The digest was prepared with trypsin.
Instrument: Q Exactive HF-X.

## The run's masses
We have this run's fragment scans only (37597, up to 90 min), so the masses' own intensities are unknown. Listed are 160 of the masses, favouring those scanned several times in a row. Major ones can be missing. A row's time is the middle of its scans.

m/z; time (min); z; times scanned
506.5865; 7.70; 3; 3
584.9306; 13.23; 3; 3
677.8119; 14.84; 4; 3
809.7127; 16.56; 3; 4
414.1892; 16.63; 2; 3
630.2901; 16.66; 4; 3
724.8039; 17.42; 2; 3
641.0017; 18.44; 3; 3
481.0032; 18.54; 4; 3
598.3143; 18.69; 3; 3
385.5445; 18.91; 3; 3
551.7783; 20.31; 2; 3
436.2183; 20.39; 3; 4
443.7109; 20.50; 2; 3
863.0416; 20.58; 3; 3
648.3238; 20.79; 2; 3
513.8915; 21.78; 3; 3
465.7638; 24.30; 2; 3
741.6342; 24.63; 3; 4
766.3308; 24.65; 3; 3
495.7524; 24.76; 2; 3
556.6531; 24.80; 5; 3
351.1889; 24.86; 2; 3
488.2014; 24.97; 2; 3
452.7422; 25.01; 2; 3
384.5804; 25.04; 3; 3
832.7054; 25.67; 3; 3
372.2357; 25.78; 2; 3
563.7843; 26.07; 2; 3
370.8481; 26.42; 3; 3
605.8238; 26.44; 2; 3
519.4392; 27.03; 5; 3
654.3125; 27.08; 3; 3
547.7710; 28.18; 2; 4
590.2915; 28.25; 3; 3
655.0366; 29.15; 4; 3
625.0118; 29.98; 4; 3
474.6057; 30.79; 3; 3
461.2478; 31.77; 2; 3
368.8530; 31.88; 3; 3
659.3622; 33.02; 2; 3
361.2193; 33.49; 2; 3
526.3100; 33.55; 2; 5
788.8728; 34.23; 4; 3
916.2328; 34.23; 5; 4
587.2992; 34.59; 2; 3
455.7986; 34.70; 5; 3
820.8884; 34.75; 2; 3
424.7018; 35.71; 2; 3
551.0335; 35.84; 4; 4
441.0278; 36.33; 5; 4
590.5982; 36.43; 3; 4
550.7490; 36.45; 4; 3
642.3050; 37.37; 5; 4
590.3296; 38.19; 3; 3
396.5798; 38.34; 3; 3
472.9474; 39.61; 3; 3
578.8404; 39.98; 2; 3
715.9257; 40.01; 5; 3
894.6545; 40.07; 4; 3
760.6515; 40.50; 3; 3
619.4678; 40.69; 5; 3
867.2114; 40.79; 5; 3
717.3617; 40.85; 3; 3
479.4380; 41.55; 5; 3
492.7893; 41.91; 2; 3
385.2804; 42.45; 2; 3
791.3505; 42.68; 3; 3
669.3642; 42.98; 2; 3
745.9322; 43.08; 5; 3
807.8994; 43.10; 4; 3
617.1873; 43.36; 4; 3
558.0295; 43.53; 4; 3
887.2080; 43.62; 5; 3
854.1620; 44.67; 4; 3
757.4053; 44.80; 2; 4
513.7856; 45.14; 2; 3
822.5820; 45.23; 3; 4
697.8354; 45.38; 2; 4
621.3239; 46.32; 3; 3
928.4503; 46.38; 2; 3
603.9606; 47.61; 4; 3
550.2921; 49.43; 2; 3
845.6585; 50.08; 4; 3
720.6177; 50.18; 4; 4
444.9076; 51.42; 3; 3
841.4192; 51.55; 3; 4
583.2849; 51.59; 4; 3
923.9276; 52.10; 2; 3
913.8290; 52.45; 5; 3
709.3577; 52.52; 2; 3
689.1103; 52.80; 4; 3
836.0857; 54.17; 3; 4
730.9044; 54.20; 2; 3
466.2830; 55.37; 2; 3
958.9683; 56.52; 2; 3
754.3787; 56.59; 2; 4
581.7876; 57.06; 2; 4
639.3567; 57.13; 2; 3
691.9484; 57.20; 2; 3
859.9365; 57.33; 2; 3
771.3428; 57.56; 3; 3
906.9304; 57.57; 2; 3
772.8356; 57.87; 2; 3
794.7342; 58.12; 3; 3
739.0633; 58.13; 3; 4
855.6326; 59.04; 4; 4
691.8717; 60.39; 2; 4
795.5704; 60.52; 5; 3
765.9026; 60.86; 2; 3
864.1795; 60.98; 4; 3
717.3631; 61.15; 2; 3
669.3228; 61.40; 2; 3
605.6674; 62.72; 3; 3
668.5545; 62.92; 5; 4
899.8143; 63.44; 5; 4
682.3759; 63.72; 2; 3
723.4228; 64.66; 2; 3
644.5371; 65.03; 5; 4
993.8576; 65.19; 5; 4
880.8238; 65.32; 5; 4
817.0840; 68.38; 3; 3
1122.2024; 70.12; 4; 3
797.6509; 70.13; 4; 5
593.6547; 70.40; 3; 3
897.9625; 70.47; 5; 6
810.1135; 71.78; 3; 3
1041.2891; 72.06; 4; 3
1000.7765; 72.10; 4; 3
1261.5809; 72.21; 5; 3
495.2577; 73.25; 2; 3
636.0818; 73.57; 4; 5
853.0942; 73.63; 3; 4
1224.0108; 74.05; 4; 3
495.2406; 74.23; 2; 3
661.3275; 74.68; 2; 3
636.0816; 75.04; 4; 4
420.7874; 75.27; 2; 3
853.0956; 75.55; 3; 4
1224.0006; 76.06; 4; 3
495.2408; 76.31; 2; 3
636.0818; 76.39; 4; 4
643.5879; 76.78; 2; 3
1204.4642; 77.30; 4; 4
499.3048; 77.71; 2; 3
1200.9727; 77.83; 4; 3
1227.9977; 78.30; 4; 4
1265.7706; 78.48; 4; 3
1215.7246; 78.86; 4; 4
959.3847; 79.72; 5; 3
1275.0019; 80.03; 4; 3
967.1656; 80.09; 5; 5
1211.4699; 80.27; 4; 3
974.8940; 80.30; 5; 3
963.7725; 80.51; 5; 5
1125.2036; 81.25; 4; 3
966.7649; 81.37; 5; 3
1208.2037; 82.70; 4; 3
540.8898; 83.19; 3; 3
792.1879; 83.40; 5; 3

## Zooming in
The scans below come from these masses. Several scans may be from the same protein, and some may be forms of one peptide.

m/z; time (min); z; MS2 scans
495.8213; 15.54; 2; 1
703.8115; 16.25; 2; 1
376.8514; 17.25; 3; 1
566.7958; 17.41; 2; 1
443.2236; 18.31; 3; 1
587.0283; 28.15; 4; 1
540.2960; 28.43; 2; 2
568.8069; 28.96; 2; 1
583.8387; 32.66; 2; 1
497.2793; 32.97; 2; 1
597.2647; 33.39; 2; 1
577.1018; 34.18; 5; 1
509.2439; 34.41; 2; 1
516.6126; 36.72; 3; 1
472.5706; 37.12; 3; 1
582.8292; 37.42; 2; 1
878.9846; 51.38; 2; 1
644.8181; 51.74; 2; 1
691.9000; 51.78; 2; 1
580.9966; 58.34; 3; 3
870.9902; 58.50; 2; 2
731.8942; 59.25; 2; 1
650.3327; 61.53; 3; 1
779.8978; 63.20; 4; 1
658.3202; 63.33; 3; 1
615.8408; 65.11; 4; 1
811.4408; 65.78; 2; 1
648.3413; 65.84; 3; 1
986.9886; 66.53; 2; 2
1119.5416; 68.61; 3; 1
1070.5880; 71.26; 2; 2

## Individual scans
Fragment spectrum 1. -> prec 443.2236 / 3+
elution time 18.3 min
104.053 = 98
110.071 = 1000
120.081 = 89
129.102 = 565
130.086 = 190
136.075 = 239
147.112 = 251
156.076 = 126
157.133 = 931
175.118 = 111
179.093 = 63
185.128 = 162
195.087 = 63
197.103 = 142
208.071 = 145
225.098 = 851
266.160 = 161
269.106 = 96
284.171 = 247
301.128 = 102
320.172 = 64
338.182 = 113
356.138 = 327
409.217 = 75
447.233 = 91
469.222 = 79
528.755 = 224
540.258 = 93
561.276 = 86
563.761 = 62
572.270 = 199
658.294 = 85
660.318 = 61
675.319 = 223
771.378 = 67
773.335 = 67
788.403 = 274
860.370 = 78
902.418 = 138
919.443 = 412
Top candidate: ALSHMINNYHK, probability 99%
Identified fragments: imm. M (104.053); imm. H (110.071); y1-H2O (129.102); y1-NH3 (130.086); imm. Y (136.075); y1 (147.112); a2 (157.133); b2 (185.128); SH-CO internal (197.103); SH internal (225.098); y2-H2O (266.160); HM internal (269.106); y2 (284.171); YH internal (301.128); LSH-H2O internal (320.172); LSH internal (338.182); SHM internal (356.138); b4 (409.217); y3 (447.233); LSHM internal (469.222); y8^2 (528.755); b5 (540.258); y4 (561.276); y9-NH3^2 (563.761); y9^2 (572.270); y5-NH3 (658.294); y5 (675.319); y6-NH3 (771.378); y6 (788.403); y7-NH3 (902.418); y7 (919.443)

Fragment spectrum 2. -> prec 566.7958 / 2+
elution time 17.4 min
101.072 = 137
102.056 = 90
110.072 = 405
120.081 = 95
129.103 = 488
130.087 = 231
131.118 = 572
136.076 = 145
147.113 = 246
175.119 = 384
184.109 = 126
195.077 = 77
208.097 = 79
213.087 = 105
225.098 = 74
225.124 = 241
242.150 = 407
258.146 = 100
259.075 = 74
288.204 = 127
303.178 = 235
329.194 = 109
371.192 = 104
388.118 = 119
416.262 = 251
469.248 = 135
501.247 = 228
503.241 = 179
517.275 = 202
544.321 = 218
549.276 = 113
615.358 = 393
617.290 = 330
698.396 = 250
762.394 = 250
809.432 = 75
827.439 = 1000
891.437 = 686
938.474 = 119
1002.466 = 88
Top candidate: LQEM(+15.99)AQIQR, probability 99%
Identified fragments: imm. Q (101.072); imm. E (102.056); y1 (175.119); b2-NH3 (225.124); b2 (242.150); y2 (303.178); b3 (371.192); y3 (416.262); y8-H2O^2 (501.247); y4 (544.321); y5 (615.358); y6-CH4SO (698.396); y6 (762.394); y7-CH4SO (827.439); y7 (891.437); y8-NH3 (1002.466)

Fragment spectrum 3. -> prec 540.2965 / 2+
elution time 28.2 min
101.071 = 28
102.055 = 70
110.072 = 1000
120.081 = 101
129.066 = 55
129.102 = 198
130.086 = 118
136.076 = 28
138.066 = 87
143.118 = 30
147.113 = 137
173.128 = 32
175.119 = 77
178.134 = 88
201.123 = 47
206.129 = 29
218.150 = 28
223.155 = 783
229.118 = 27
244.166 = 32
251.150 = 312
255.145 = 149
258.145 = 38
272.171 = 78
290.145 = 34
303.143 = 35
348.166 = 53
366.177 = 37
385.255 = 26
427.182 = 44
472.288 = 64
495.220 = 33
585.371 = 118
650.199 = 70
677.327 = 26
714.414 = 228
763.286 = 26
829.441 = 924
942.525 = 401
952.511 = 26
Top candidate: HIDELSLPR, probability 99%
Identified fragments: imm. E (102.055); imm. H (110.072); LS-CO internal (173.128); y1 (175.119); LS internal (201.123); a2 (223.155); ID internal (229.118); b2 (251.150); y2-NH3 (255.145); y2 (272.171); b3 (366.177); y3 (385.255); y4 (472.288); b4 (495.220); y5 (585.371); b6-H2O (677.327); y6 (714.414); y7 (829.441); y8 (942.525)

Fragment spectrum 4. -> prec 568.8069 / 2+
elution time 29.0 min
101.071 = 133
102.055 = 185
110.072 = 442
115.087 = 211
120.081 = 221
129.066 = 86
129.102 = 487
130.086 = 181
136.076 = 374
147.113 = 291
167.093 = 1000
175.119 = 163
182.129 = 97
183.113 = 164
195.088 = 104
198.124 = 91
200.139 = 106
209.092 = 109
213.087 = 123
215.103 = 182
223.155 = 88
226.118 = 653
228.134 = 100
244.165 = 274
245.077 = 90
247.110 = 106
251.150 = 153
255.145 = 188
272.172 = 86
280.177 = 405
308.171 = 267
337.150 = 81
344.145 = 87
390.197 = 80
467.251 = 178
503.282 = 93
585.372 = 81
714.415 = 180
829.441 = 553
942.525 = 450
Compared with scan 3, this peptide measures about 57.02 Da heavier. Shared peaks include that scan's y1, y2, y5, y6, y7 and y8. Shifted by that mass: scan 3's b2 to 308.171.
Top candidate: H(+57.02)IDELSLPR, probability 80%; or (+57.02)-HIDELSLPR, probability 10%
Identified fragments (top candidate): imm. E (102.055); imm. H (110.072); a1 (167.093); y1 (175.119); y4-NH3^2 (228.134); DE internal (245.077); y2-NH3 (255.145); y2 (272.172); a2 (280.177); b2 (308.171); y5 (585.372); y6 (714.415); y7 (829.441); y8 (942.525)

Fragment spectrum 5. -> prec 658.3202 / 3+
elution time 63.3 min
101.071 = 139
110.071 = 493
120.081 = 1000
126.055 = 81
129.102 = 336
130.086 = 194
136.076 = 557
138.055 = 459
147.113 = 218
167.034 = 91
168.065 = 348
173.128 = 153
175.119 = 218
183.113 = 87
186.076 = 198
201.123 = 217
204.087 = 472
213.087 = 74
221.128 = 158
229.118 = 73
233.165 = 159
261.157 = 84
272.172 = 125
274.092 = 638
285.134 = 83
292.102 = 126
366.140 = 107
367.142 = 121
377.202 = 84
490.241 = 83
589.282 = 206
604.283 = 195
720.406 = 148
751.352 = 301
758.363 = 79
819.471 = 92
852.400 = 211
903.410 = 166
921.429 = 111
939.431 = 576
Top candidate: LSQQVSDYLSTFNWER, probability 99%
Identified fragments: imm. Q (101.071); imm. F (120.081); imm. Y (136.076); a2 (173.128); y1 (175.119); b2-H2O (183.113); b2 (201.123); y3 (490.241); y4 (604.283); y5 (751.352); b7 (758.363); y6 (852.400); b8 (921.429); y7 (939.431)

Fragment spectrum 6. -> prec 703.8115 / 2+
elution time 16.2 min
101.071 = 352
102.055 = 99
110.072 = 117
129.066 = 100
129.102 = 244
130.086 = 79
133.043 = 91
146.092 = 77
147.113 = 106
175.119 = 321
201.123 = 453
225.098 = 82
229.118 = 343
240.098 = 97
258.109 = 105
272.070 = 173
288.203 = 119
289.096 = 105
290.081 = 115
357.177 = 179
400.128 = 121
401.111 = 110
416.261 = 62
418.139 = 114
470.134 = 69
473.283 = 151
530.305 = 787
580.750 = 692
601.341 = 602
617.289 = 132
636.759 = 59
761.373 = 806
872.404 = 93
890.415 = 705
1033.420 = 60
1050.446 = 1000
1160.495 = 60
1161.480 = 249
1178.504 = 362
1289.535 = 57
Top candidate: VEQC(+57.02)EC(+57.02)AGGQIR, probability 99%
Identified fragments: imm. Q (101.071); imm. E (102.055); AG internal (129.066); imm. C(cam) (133.043); y1 (175.119); a2 (201.123); b2 (229.118); EQ-H2O internal (240.098); EQ internal (258.109); C(+57.02)E-H2O internal (272.070); y2 (288.203); QC(+57.02) internal (289.096); C(+57.02)E internal (290.081); b3 (357.177); EQC(+57.02)-H2O internal (400.128); y3 (416.261); EQC(+57.02) internal (418.139); y4 (473.283); y5 (530.305); y10-H2O^2 (580.750); y6 (601.341); y7 (761.373); y8-H2O (872.404); y8 (890.415); y9-NH3 (1033.420); y9 (1050.446); y10-H2O (1160.495); y10-NH3 (1161.480); y10 (1178.504); y11-H2O (1289.535)

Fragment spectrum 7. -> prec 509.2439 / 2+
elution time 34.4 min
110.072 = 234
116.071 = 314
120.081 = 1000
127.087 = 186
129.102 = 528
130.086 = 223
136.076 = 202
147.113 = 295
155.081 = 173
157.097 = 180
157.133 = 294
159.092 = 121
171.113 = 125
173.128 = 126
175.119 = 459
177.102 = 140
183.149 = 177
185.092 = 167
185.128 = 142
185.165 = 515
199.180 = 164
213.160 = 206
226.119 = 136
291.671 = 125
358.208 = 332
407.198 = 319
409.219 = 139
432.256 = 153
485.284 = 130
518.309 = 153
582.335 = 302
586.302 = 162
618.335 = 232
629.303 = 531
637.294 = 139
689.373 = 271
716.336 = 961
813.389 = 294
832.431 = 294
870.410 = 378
Top candidate: FGPSGYFSR, probability 99%
Identified fragments: imm. F (120.081); GP-CO internal (127.087); imm. Y (136.076); GP internal (155.081); PS-CO internal (157.097); y1 (175.119); a2 (177.102); PS internal (185.092); y7^2 (407.198); y3 (409.219); y5 (629.303); y6 (716.336); y7 (813.389); y8 (870.410)

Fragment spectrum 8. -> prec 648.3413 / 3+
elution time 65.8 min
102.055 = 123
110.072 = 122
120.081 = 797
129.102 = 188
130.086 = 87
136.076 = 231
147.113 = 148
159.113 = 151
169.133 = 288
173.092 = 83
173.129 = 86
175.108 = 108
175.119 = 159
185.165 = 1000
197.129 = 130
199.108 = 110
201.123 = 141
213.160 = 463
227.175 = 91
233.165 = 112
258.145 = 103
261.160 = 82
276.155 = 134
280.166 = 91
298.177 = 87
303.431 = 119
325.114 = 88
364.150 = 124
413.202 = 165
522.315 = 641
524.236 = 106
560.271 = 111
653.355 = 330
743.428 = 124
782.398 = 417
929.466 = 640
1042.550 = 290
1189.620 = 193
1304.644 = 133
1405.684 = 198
Top candidate: LVEPVTDFLFEMPHIR, probability 99%
Identified fragments: imm. E (102.055); imm. H (110.072); imm. F (120.081); PV-CO internal (169.133); VT-CO internal (173.129); y1 (175.119); a2 (185.165); PV internal (197.129); VT internal (201.123); b2 (213.160); FL-CO internal (233.165); FL internal (261.160); PVT-H2O internal (280.166); PVT internal (298.177); TDF internal (364.150); PVTD internal (413.202); y4 (522.315); PVTDF internal (560.271); y5 (653.355); y6 (782.398); y7 (929.466); y8 (1042.550); y9 (1189.620); y10 (1304.644); y11 (1405.684)

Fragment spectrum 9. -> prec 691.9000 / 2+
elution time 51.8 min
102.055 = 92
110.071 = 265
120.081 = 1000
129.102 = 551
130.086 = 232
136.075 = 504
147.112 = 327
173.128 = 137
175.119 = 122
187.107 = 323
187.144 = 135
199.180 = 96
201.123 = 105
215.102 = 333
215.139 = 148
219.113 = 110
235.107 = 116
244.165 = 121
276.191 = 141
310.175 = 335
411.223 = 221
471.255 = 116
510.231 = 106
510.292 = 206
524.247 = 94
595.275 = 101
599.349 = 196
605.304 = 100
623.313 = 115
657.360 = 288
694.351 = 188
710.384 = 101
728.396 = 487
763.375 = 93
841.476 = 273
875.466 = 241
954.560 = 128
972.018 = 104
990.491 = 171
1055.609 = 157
Top candidate: DVLTIIEKPT(-18.01)GSK, probability 50%; or DVLTIIEKPTGS(-18.01)K, probability 40%
Identified fragments (top candidate): imm. E (102.055); y1-H2O (129.102); y1-NH3 (130.086); y1 (147.112); a2 (187.107); b2 (215.102); b3-H2O (310.175); b4-H2O (411.223); y5 (471.255); y6 (599.349); y7-H2O (710.384); y7 (728.396); y8 (841.476); y9 (954.560); y10 (1055.609)

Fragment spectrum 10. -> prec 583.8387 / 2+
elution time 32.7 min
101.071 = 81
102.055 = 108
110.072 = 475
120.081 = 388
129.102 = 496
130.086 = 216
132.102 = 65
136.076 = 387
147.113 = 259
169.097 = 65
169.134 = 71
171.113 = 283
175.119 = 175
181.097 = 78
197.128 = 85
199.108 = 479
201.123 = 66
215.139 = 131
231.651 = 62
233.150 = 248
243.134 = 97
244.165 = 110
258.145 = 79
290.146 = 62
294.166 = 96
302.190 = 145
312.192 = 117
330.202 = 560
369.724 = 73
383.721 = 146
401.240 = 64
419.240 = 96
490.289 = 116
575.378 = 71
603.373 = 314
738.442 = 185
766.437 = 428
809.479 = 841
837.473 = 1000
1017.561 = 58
Top candidate: RHPVLYAPTI, probability 99%
Identified fragments: imm. H (110.072); y1 (132.102); imm. Y (136.076); AP internal (169.097); PV-CO internal (169.134); PT-CO internal (171.113); PT-H2O internal (181.097); PV internal (197.128); PT internal (199.108); y2-H2O (215.139); y2 (233.150); b2 (294.166); b5^2 (302.190); y3-H2O (312.192); y3 (330.202); b6^2 (383.721); y4 (401.240); b7^2 (419.240); b4 (490.289); a5 (575.378); b5 (603.373); a6 (738.442); b6 (766.437); a7 (809.479); b7 (837.473); b9-H2O (1017.561)

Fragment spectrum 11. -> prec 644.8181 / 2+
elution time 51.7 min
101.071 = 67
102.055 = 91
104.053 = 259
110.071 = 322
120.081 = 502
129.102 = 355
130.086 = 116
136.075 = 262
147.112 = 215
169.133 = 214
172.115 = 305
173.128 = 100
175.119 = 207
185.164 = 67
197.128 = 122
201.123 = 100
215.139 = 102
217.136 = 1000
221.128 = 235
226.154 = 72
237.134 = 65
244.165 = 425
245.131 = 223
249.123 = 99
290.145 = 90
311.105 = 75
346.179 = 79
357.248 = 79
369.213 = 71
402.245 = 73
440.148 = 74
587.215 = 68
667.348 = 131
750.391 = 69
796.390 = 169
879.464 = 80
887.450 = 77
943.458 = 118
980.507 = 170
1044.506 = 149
Top candidate: MLTFEYM(+15.99)IPK, probability 99%
Identified fragments: imm. E (102.055); imm. M (104.053); imm. F (120.081); y1-H2O (129.102); y1-NH3 (130.086); imm. Y (136.075); y1 (147.112); LT-H2O internal (197.128); LT internal (215.139); a2 (217.136); TF-CO internal (221.128); y2-H2O (226.154); y2 (244.165); b2 (245.131); TF internal (249.123); YM(+15.99) internal (311.105); b3 (346.179); y3 (357.248); EYM(+15.99) internal (440.148); FEYM(+15.99) internal (587.215); y5 (667.348); y6 (796.390); y7-CH4SO (879.464); y7 (943.458); y8-CH4SO (980.507); y8 (1044.506)

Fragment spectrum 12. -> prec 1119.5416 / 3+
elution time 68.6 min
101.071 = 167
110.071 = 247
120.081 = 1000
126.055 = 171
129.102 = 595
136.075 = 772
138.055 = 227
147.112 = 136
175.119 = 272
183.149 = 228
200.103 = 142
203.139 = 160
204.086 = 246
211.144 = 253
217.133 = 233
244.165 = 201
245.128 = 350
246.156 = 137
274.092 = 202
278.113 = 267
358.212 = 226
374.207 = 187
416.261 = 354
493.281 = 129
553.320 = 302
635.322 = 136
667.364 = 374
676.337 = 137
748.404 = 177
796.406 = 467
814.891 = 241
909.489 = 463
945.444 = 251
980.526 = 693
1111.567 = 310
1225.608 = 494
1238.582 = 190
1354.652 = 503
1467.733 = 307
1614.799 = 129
Top candidate: FPLYNLGFGNN(+0.98)LNYNFLENMALENHGLAR, probability 50%; or FPLYNLGFGN(+0.98)NLNYNFLENMALENHGLAR, probability 35%
Identified fragments (top candidate): imm. H (110.071); imm. F (120.081); imm. Y (136.075); y1 (175.119); PL-CO internal (183.149); PL internal (211.144); a2 (217.133); b2 (245.128); y2 (246.156); YN internal (278.113); b3 (358.212); PLY internal (374.207); y4 (416.261); y5 (553.320); b5 (635.322); y6 (667.364); b6 (748.404); y7 (796.406); y8 (909.489); y9 (980.526); y10 (1111.567); y11 (1225.608); b11 (1238.582); y12 (1354.652); y13 (1467.733); y14 (1614.799)

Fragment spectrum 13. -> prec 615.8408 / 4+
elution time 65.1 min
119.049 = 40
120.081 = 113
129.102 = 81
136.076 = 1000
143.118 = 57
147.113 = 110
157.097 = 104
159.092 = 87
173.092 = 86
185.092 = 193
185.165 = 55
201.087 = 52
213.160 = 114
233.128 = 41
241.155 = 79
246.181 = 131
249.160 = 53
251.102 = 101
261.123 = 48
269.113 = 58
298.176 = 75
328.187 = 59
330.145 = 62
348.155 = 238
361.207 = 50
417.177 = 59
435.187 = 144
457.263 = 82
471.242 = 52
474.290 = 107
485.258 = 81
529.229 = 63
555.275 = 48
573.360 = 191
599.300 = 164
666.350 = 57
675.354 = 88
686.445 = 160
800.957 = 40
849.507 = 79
Top candidate: VADAHLDKVESIAVYYLVLDVK, probability 90%
Identified fragments: y1-H2O (129.102); imm. Y (136.076); a2 (143.118); y1 (147.113); LV-CO internal (185.165); LV internal (213.160); y2 (246.181); VLD internal (328.187); y3 (361.207); y4-NH3 (457.263); y4 (474.290); y5 (573.360); b13-H2O^2 (666.350); b13^2 (675.354); y6 (686.445); y7 (849.507)

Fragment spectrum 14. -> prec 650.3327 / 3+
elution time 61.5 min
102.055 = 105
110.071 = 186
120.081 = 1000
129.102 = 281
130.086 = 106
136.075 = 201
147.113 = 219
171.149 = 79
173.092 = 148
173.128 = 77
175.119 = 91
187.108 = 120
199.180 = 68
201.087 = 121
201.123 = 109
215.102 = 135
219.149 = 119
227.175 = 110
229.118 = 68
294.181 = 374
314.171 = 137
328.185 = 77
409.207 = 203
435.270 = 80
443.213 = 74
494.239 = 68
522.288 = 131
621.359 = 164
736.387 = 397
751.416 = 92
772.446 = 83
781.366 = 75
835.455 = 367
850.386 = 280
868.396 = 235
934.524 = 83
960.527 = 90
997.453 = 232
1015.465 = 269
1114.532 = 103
Top candidate: ALLHC(+57.02)EGSFVVDVIDFK, probability 99%
Identified fragments: imm. E (102.055); imm. H (110.071); imm. F (120.081); y1-H2O (129.102); y1-NH3 (130.086); y1 (147.113); VD-CO internal (187.108); LL-CO internal (199.180); ID-CO internal (201.123); VD internal (215.102); LL internal (227.175); ID internal (229.118); y2 (294.181); VVD internal (314.171); DVI internal (328.185); y3 (409.207); b4 (435.270); DVID internal (443.213); y4 (522.288); y5 (621.359); y6 (736.387); b7 (781.366); y7 (835.455); b8-H2O (850.386); b8 (868.396); y8 (934.524); b9-H2O (997.453); b9 (1015.465); b10 (1114.532)

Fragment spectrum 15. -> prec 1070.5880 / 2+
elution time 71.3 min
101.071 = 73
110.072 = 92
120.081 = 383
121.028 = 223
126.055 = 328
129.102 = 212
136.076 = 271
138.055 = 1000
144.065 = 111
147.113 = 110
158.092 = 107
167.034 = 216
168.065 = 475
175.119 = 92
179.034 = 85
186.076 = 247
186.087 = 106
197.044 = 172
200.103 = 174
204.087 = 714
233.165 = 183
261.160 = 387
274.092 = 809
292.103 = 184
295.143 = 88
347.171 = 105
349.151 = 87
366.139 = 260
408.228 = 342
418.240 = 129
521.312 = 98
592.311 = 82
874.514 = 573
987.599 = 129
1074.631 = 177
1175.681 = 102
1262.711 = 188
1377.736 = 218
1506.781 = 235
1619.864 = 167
Top candidate: LFFILEDSTSLPLFVGSVR, probability 99%
Identified fragments: imm. F (120.081); y1-NH3 (158.092); y1 (175.119); a2 (233.165); b2 (261.160); b3 (408.228); y4 (418.240); b4 (521.312); y8 (874.514); y9 (987.599); y10 (1074.631); y11 (1175.681); y12 (1262.711); y13 (1377.736); y14 (1506.781); y15 (1619.864)

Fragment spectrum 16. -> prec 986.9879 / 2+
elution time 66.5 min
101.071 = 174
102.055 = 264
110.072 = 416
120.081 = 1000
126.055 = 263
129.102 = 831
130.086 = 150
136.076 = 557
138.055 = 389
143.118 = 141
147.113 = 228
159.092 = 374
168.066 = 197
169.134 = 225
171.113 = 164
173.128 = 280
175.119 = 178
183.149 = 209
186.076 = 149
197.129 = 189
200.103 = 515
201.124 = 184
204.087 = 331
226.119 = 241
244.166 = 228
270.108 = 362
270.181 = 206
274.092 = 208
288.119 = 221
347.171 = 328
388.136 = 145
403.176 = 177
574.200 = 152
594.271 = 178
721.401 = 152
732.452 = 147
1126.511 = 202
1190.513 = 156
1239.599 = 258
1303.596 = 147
Top candidate: ASEVGLLLNFMGFHM(+15.99)YK, probability 85%; or ASEVGLLLNFM(+15.99)GFHMYK, probability 5%
Identified fragments (top candidate): imm. E (102.055); imm. H (110.072); imm. F (120.081); y1-H2O (129.102); y1-NH3 (130.086); imm. Y (136.076); y1 (147.113); b3-H2O (270.108); VGL internal (270.181); b3 (288.119); y4 (594.271); y9-CH4SO (1126.511); y9 (1190.513); y10-CH4SO (1239.599); y10 (1303.596)

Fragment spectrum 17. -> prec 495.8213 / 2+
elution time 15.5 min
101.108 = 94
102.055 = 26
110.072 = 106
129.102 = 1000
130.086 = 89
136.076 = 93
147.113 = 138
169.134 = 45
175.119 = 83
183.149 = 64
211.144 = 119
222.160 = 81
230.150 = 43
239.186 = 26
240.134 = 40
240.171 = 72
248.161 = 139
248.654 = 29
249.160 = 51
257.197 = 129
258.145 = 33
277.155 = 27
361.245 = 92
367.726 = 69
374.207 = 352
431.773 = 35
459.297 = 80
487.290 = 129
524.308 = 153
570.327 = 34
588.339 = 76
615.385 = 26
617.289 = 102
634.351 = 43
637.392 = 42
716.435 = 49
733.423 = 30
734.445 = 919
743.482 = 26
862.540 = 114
Top candidate: KKPIYITK, probability 99%
Identified fragments: a1 (101.108); y1-H2O (129.102); y1-NH3 (130.086); imm. Y (136.076); y1 (147.113); PI-CO internal (183.149); PI internal (211.144); y2-H2O (230.150); b2-H2O (239.186); b2-NH3 (240.171); y2 (248.161); IY-CO internal (249.160); b2 (257.197); IY internal (277.155); y3 (361.245); y6^2 (367.726); PIY internal (374.207); y7^2 (431.773); PIYI internal (487.290); y4 (524.308); PIYIT internal (588.339); y5 (637.392); y6-H2O (716.435); y6 (734.445); b6 (743.482); y7 (862.540)

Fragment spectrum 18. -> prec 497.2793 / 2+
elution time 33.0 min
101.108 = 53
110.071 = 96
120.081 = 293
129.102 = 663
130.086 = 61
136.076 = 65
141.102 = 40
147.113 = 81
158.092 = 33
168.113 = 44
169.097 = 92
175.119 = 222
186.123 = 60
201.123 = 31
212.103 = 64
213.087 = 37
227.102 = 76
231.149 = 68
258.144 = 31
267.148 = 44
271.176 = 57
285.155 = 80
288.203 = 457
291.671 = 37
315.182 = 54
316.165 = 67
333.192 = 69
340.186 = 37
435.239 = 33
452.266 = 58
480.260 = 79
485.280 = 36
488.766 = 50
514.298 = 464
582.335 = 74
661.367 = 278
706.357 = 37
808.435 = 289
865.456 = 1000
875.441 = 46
Top candidate: KGFFPEIR, probability 99%
Identified fragments: a1 (101.108); imm. F (120.081); y1-NH3 (158.092); b2-H2O (168.113); b2-NH3 (169.097); y1 (175.119); b2 (186.123); PE internal (227.102); y2-NH3 (271.176); y2 (288.203); b3-H2O (315.182); b3-NH3 (316.165); b3 (333.192); PEI internal (340.186); a4 (452.266); b4 (480.260); p-NH3^2 (488.766); y4 (514.298); y5 (661.367); b6 (706.357); y6 (808.435); y7 (865.456)

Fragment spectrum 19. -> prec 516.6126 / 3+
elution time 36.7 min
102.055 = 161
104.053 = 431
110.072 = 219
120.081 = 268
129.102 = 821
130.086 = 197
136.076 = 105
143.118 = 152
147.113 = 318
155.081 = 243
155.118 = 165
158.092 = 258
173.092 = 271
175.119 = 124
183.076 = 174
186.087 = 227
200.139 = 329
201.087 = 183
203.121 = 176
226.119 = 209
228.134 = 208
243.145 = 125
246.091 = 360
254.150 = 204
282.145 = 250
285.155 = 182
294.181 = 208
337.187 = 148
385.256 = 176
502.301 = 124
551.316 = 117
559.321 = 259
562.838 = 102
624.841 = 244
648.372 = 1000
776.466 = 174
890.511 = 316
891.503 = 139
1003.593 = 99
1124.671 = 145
Top candidate: EAVMNINKPGSLFK, probability 99%
Identified fragments: a1 (102.055); imm. M (104.053); imm. F (120.081); y1-H2O (129.102); y1-NH3 (130.086); y1 (147.113); PG internal (155.081); a2 (173.092); b2-H2O (183.076); NI-CO internal (200.139); b2 (201.087); NI internal (228.134); NK internal (243.145); MN internal (246.091); b3-H2O (282.145); y2 (294.181); y9^2 (502.301); y5 (551.316); y10^2 (559.321); y11^2 (624.841); y6 (648.372); y7 (776.466); y8 (890.511); y9 (1003.593)

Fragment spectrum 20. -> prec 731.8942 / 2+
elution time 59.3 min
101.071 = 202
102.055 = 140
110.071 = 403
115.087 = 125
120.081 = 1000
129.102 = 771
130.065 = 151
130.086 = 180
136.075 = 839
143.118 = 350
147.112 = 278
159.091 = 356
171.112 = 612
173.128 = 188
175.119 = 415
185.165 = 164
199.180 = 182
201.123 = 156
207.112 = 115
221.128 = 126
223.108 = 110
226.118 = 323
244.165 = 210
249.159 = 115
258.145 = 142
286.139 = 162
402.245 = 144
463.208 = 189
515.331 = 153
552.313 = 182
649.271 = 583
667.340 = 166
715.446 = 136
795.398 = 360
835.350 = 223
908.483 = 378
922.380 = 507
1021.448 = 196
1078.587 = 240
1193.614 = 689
Top candidate: VAVN(+0.98)GLLQDYLTR, probability 99%
Identified fragments: imm. Q (101.071); imm. Y (136.075); a2 (143.118); b2 (171.112); y1 (175.119); AVN(+0.98) internal (286.139); y4 (552.313); y5 (667.340); y6 (795.398); y7 (908.483); y9 (1078.587); y10 (1193.614)

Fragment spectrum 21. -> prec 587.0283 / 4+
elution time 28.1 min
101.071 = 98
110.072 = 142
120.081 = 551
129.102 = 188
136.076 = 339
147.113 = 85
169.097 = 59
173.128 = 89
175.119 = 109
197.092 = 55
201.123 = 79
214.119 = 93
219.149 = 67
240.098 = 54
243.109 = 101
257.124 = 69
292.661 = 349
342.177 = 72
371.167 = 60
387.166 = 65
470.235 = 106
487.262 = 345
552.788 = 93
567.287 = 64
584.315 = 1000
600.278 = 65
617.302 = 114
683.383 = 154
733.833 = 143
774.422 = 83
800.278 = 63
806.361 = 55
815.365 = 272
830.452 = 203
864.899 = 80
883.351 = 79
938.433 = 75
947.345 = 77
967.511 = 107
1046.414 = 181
Top candidate: VNQQFVYSC(+57.02)DHHFVPPSQR, probability 99%
Identified fragments: imm. Q (101.071); imm. H (110.072); imm. F (120.081); imm. Y (136.076); y1 (175.119); b2-NH3 (197.092); b2 (214.119); NQ internal (243.109); QQ internal (257.124); y5^2 (292.661); b3 (342.177); NQQ internal (371.167); b4 (470.235); y4 (487.262); y9^2 (552.788); y5-NH3 (567.287); y5 (584.315); b5-NH3 (600.278); b5 (617.302); y6 (683.383); y12^2 (733.833); y13-H2O^2 (806.361); y13^2 (815.365); y7 (830.452); y14^2 (864.899); y15^2 (938.433); y8 (967.511)

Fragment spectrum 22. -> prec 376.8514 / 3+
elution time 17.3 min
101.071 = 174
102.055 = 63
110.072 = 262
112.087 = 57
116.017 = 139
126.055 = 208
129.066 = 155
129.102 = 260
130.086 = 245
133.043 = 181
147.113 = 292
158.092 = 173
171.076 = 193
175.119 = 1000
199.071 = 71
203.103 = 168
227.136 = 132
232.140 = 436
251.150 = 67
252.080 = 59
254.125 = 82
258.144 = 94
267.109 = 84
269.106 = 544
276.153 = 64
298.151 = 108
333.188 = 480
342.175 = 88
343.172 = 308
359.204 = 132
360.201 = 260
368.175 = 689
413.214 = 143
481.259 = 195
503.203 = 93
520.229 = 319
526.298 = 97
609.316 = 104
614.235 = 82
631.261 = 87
Top candidate: MHVLQC(+57.02)QGR, probability 99%
Identified fragments: imm. Q (101.071); imm. H (110.072); imm. R-NH3 (112.087); imm. C(cam) (133.043); y1-NH3 (158.092); y1 (175.119); y2 (232.140); b2 (269.106); y3-NH3 (343.172); y3 (360.201); b3 (368.175); b4 (481.259); y4-NH3 (503.203); y4 (520.229); b5 (609.316); y5-NH3 (631.261)

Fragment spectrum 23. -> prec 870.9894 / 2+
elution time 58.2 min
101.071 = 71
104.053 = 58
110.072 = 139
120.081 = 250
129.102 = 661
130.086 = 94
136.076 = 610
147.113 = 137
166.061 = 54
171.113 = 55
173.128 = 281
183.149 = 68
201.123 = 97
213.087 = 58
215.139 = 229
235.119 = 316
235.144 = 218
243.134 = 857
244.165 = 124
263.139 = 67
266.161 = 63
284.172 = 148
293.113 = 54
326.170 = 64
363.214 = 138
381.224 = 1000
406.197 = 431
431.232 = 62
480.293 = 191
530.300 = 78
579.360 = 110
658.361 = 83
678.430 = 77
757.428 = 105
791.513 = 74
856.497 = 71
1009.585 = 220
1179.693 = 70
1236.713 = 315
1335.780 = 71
Top candidate: LEYVGGISMLVVVPHK, probability 99%
Identified fragments: imm. M (104.053); imm. H (110.072); y1-H2O (129.102); y1-NH3 (130.086); imm. Y (136.076); y1 (147.113); GI internal (171.113); IS-CO internal (173.128); IS internal (201.123); a2 (215.139); PH internal (235.119); YV-CO internal (235.144); b2 (243.134); YV internal (263.139); y2-H2O (266.161); y2 (284.172); EY internal (293.113); y3-H2O (363.214); y3 (381.224); b3 (406.197); SMLV internal (431.232); y4 (480.293); y5 (579.360); y6 (678.430); y7 (791.513); y9 (1009.585); y11 (1179.693); y12 (1236.713); y13 (1335.780)

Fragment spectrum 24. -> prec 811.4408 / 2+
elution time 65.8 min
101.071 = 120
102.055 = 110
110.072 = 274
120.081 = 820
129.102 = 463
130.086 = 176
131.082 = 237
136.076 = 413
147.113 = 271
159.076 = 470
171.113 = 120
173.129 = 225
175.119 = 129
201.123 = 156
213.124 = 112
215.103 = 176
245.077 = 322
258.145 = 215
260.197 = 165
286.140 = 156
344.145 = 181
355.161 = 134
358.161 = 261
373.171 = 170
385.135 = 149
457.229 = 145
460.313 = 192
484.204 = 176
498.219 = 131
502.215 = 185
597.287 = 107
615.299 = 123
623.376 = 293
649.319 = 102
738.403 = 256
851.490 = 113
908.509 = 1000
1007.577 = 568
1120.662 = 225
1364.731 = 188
Top candidate: SAVDELVGIDYSLLK, probability 99%
Identified fragments: imm. E (102.055); y1-H2O (129.102); y1-NH3 (130.086); a2 (131.082); imm. Y (136.076); y1 (147.113); b2 (159.076); AV internal (171.113); SL-CO internal (173.129); SL internal (201.123); VD internal (215.103); DE internal (245.077); b3 (258.145); y2 (260.197); AVD internal (286.140); VDE internal (344.145); b4-H2O (355.161); DEL internal (358.161); b4 (373.171); VDEL internal (457.229); y4 (460.313); b5-H2O (484.204); b5 (502.215); b6-H2O (597.287); b6 (615.299); y5 (623.376); y6 (738.403); y7 (851.490); y8 (908.509); y9 (1007.577); y10 (1120.662); y12 (1364.731)

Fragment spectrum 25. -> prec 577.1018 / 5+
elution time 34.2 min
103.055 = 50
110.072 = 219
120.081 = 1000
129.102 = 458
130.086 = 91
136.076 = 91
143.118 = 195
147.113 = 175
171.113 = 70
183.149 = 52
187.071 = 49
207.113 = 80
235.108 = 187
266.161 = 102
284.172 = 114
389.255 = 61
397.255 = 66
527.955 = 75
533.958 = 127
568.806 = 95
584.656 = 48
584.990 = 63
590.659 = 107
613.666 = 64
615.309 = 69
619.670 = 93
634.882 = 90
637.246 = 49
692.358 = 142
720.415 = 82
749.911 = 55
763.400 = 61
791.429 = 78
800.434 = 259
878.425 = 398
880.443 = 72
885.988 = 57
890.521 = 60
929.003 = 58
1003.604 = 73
Top candidate: KIFTSDADFSGITDDHKLAVSHVIHK, probability 99%
Identified fragments: imm. H (110.072); imm. F (120.081); y1-H2O (129.102); y1-NH3 (130.086); GI-CO internal (143.118); y1 (147.113); GI internal (171.113); DA internal (187.071); FS-CO internal (207.113); FS internal (235.108); y2-H2O (266.161); y2 (284.172); b3 (389.255); y3 (397.255); y14^3 (533.958); y16^3 (590.659); y17^3 (619.670); y11^2 (634.882); b6 (692.358); y6 (720.415); y13^2 (749.911); b7 (763.400); y14-H2O^2 (791.429); y14^2 (800.434); b8 (878.425); y8 (890.521); y17^2 (929.003); y9 (1003.604)

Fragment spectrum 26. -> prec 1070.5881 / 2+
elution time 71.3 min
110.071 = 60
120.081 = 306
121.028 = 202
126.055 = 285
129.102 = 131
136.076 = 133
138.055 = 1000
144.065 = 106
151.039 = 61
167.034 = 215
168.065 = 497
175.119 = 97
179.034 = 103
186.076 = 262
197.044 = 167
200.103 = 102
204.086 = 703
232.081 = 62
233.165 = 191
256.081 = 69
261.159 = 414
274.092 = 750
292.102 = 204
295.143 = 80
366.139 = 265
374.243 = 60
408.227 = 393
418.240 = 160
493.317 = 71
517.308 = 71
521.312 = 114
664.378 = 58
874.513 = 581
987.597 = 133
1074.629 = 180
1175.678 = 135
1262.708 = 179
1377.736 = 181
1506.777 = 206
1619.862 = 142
Same precursor as scan 15 and at about the same time. Recurring here: scan 15's y8, y9, y10, y11, y12, y13, y14 and y15.
Top candidate: LFFILEDSTSLPLFVGSVR, probability 99%
Identified fragments: imm. F (120.081); y1 (175.119); a2 (233.165); b2 (261.159); FIL internal (374.243); b3 (408.227); y4 (418.240); a4 (493.317); y5 (517.308); b4 (521.312); y6 (664.378); y8 (874.513); y9 (987.597); y10 (1074.629); y11 (1175.678); y12 (1262.708); y13 (1377.736); y14 (1506.777); y15 (1619.862)

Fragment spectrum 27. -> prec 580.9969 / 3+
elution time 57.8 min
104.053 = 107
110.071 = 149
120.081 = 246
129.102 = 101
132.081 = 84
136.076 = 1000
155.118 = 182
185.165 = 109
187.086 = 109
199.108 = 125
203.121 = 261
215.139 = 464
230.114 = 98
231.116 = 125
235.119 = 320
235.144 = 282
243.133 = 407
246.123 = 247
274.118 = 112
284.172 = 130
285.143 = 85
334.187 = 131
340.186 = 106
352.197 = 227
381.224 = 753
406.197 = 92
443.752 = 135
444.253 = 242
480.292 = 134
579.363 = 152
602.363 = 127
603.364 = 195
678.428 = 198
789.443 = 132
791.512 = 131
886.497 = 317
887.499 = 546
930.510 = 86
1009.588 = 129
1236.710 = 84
Same neutral mass as scan 23, in a different charge state and at about the same time. Recurring here: that scan's y2, y3, y4, y5, y6, y7, y9 and y12.
Top candidate: LEYVGGISMLVVVPHK, probability 99%
Identified fragments: imm. M (104.053); imm. H (110.071); y1-H2O (129.102); imm. Y (136.076); a2 (215.139); PH internal (235.119); b2 (243.133); y2 (284.172); VPH internal (334.187); y3 (381.224); b3 (406.197); y4 (480.292); y5 (579.363); y6 (678.428); y7 (791.512); y9 (1009.588); y12 (1236.710)

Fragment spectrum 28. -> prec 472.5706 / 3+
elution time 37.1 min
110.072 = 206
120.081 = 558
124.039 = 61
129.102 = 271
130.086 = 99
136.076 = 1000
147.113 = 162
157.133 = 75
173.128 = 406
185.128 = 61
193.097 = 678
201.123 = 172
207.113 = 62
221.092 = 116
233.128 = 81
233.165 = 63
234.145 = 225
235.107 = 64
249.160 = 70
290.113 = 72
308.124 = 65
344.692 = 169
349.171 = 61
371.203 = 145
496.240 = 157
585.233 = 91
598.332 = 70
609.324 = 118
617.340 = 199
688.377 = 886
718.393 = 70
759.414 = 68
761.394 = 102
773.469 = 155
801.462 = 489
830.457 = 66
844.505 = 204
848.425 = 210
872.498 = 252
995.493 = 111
Top candidate: GYSLFSYNIHSK, probability 99%
Identified fragments: imm. H (110.072); imm. F (120.081); y1-H2O (129.102); y1-NH3 (130.086); imm. Y (136.076); y1 (147.113); SL-CO internal (173.128); a2 (193.097); SL internal (201.123); FS-CO internal (207.113); b2 (221.092); y2 (234.145); FS internal (235.107); b3-H2O (290.113); b3 (308.124); y3 (371.203); y5 (598.332); y6 (761.394); y7 (848.425); y8 (995.493)

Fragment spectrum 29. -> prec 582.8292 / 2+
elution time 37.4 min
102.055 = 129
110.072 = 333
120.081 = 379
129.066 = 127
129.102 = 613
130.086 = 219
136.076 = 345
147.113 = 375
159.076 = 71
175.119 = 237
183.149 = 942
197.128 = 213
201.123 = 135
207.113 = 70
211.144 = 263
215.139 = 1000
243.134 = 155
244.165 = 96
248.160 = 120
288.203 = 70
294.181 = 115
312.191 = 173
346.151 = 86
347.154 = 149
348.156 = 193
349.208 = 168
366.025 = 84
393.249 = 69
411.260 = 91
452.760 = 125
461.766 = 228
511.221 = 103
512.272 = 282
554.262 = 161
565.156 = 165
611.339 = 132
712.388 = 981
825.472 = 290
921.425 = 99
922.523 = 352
Top candidate: EIPITVYTTK, probability 99%
Identified fragments: a1 (102.055); y1-H2O (129.102); y1-NH3 (130.086); imm. Y (136.076); y1 (147.113); IP-CO internal (183.149); TV internal (201.123); IP internal (211.144); a2 (215.139); b2 (243.134); y2 (248.160); a3 (312.191); y3 (349.208); PITV internal (411.260); y8-H2O^2 (452.760); y8^2 (461.766); y4 (512.272); y5 (611.339); y6 (712.388); y7 (825.472); y8 (922.523)

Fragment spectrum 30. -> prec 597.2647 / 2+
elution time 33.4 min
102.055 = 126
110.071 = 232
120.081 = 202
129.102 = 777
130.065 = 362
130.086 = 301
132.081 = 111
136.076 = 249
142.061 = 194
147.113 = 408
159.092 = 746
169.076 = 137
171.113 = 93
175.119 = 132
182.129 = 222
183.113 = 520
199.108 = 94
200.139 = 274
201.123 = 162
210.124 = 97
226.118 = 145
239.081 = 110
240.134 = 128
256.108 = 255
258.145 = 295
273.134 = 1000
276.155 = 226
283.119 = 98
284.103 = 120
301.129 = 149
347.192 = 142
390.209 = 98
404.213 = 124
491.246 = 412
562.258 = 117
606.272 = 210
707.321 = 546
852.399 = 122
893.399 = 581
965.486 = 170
Top candidate: NWWTDSGAEK, probability 99%
Identified fragments: imm. E (102.055); y1-H2O (129.102); y1-NH3 (130.086); y1 (147.113); imm. W (159.092); y2-H2O (258.145); a2 (273.134); y2 (276.155); b2-H2O (283.119); b2-NH3 (284.103); b2 (301.129); y3 (347.192); y4 (404.213); y5 (491.246); y6 (606.272); y7 (707.321); y8 (893.399)

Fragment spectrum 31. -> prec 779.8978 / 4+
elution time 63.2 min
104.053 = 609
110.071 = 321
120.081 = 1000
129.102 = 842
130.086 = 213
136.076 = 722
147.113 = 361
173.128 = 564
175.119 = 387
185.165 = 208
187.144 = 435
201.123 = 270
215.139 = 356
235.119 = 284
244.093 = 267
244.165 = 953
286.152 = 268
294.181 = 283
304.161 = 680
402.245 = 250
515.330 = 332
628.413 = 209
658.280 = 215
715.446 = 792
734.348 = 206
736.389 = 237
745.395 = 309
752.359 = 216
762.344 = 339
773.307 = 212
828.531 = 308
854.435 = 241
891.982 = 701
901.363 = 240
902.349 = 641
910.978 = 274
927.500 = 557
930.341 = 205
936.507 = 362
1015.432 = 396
Top candidate: TILQMSLDHHIVTPLTAMVIEN(-17.03)EAGDER, probability 40%
Identified fragments: imm. M (104.053); imm. H (110.071); SL-CO internal (173.128); y1 (175.119); a2 (187.144); SL internal (201.123); b2 (215.139); AGD internal (244.093); y2-H2O (286.152); y2 (304.161); y6-H2O (658.280); b13-H2O^2 (736.389); b13^2 (745.395); y7 (773.307); b16-H2O^2 (891.982); y8 (902.349); b17-H2O^2 (927.500); b17^2 (936.507); y9 (1015.432)

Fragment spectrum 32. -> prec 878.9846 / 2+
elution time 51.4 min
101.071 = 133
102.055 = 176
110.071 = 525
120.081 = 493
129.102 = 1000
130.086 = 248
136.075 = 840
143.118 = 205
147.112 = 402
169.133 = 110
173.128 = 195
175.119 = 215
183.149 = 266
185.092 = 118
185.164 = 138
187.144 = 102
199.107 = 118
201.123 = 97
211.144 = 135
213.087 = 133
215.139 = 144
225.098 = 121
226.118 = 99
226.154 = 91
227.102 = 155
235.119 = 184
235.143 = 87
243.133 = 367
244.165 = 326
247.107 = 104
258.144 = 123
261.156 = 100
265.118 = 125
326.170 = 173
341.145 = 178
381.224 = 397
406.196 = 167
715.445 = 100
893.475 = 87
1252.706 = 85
Relative to scan 27, the neutral mass is about 15.99 Da heavier. Recurring here: that scan's b2, b3 and y3. Shifted by that mass: that scan's y12 to 1252.706.
Top candidate: LEYVGGISM(+15.99)LVVVPHK, probability 90%
Identified fragments: imm. E (102.055); imm. H (110.071); y1-H2O (129.102); y1-NH3 (130.086); imm. Y (136.075); y1 (147.112); a2 (215.139); b2 (243.133); GIS internal (258.144); y3 (381.224); b3 (406.196); y12 (1252.706)

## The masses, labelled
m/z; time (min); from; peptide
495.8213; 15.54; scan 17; KKPIYITK
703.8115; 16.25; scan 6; VEQC(+57.02)EC(+57.02)AGGQIR
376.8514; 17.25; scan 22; MHVLQC(+57.02)QGR
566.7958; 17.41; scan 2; LQEM(+15.99)AQIQR
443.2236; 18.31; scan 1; ALSHMINNYHK
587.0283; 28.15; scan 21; VNQQFVYSC(+57.02)DHHFVPPSQR
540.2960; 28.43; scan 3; HIDELSLPR
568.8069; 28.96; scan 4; H(+57.02)IDELSLPR (site uncertain)
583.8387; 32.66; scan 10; RHPVLYAPTI
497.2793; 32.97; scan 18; KGFFPEIR
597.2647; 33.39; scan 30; NWWTDSGAEK
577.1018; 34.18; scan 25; KIFTSDADFSGITDDHKLAVSHVIHK
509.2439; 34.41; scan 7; FGPSGYFSR
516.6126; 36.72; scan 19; EAVMNINKPGSLFK
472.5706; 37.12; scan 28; GYSLFSYNIHSK
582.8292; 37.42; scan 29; EIPITVYTTK
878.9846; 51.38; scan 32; LEYVGGISM(+15.99)LVVVPHK
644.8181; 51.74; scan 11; MLTFEYM(+15.99)IPK
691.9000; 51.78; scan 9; DVLTIIEKPT(-18.01)GSK (site uncertain)
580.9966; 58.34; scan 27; LEYVGGISMLVVVPHK
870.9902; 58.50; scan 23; LEYVGGISMLVVVPHK
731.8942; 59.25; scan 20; VAVN(+0.98)GLLQDYLTR
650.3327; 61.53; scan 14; ALLHC(+57.02)EGSFVVDVIDFK
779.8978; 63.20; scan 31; TILQMSLDHHIVTPLTAMVIEN(-17.03)EAGDER (only a guess)
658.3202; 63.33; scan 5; LSQQVSDYLSTFNWER
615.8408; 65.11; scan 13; VADAHLDKVESIAVYYLVLDVK
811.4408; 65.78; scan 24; SAVDELVGIDYSLLK
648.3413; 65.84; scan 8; LVEPVTDFLFEMPHIR
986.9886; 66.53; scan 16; ASEVGLLLNFMGFHM(+15.99)YK (site uncertain)
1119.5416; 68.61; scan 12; FPLYNLGFGNN(+0.98)LNYNFLENMALENHGLAR (site uncertain)
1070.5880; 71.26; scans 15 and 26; LFFILEDSTSLPLFVGSVR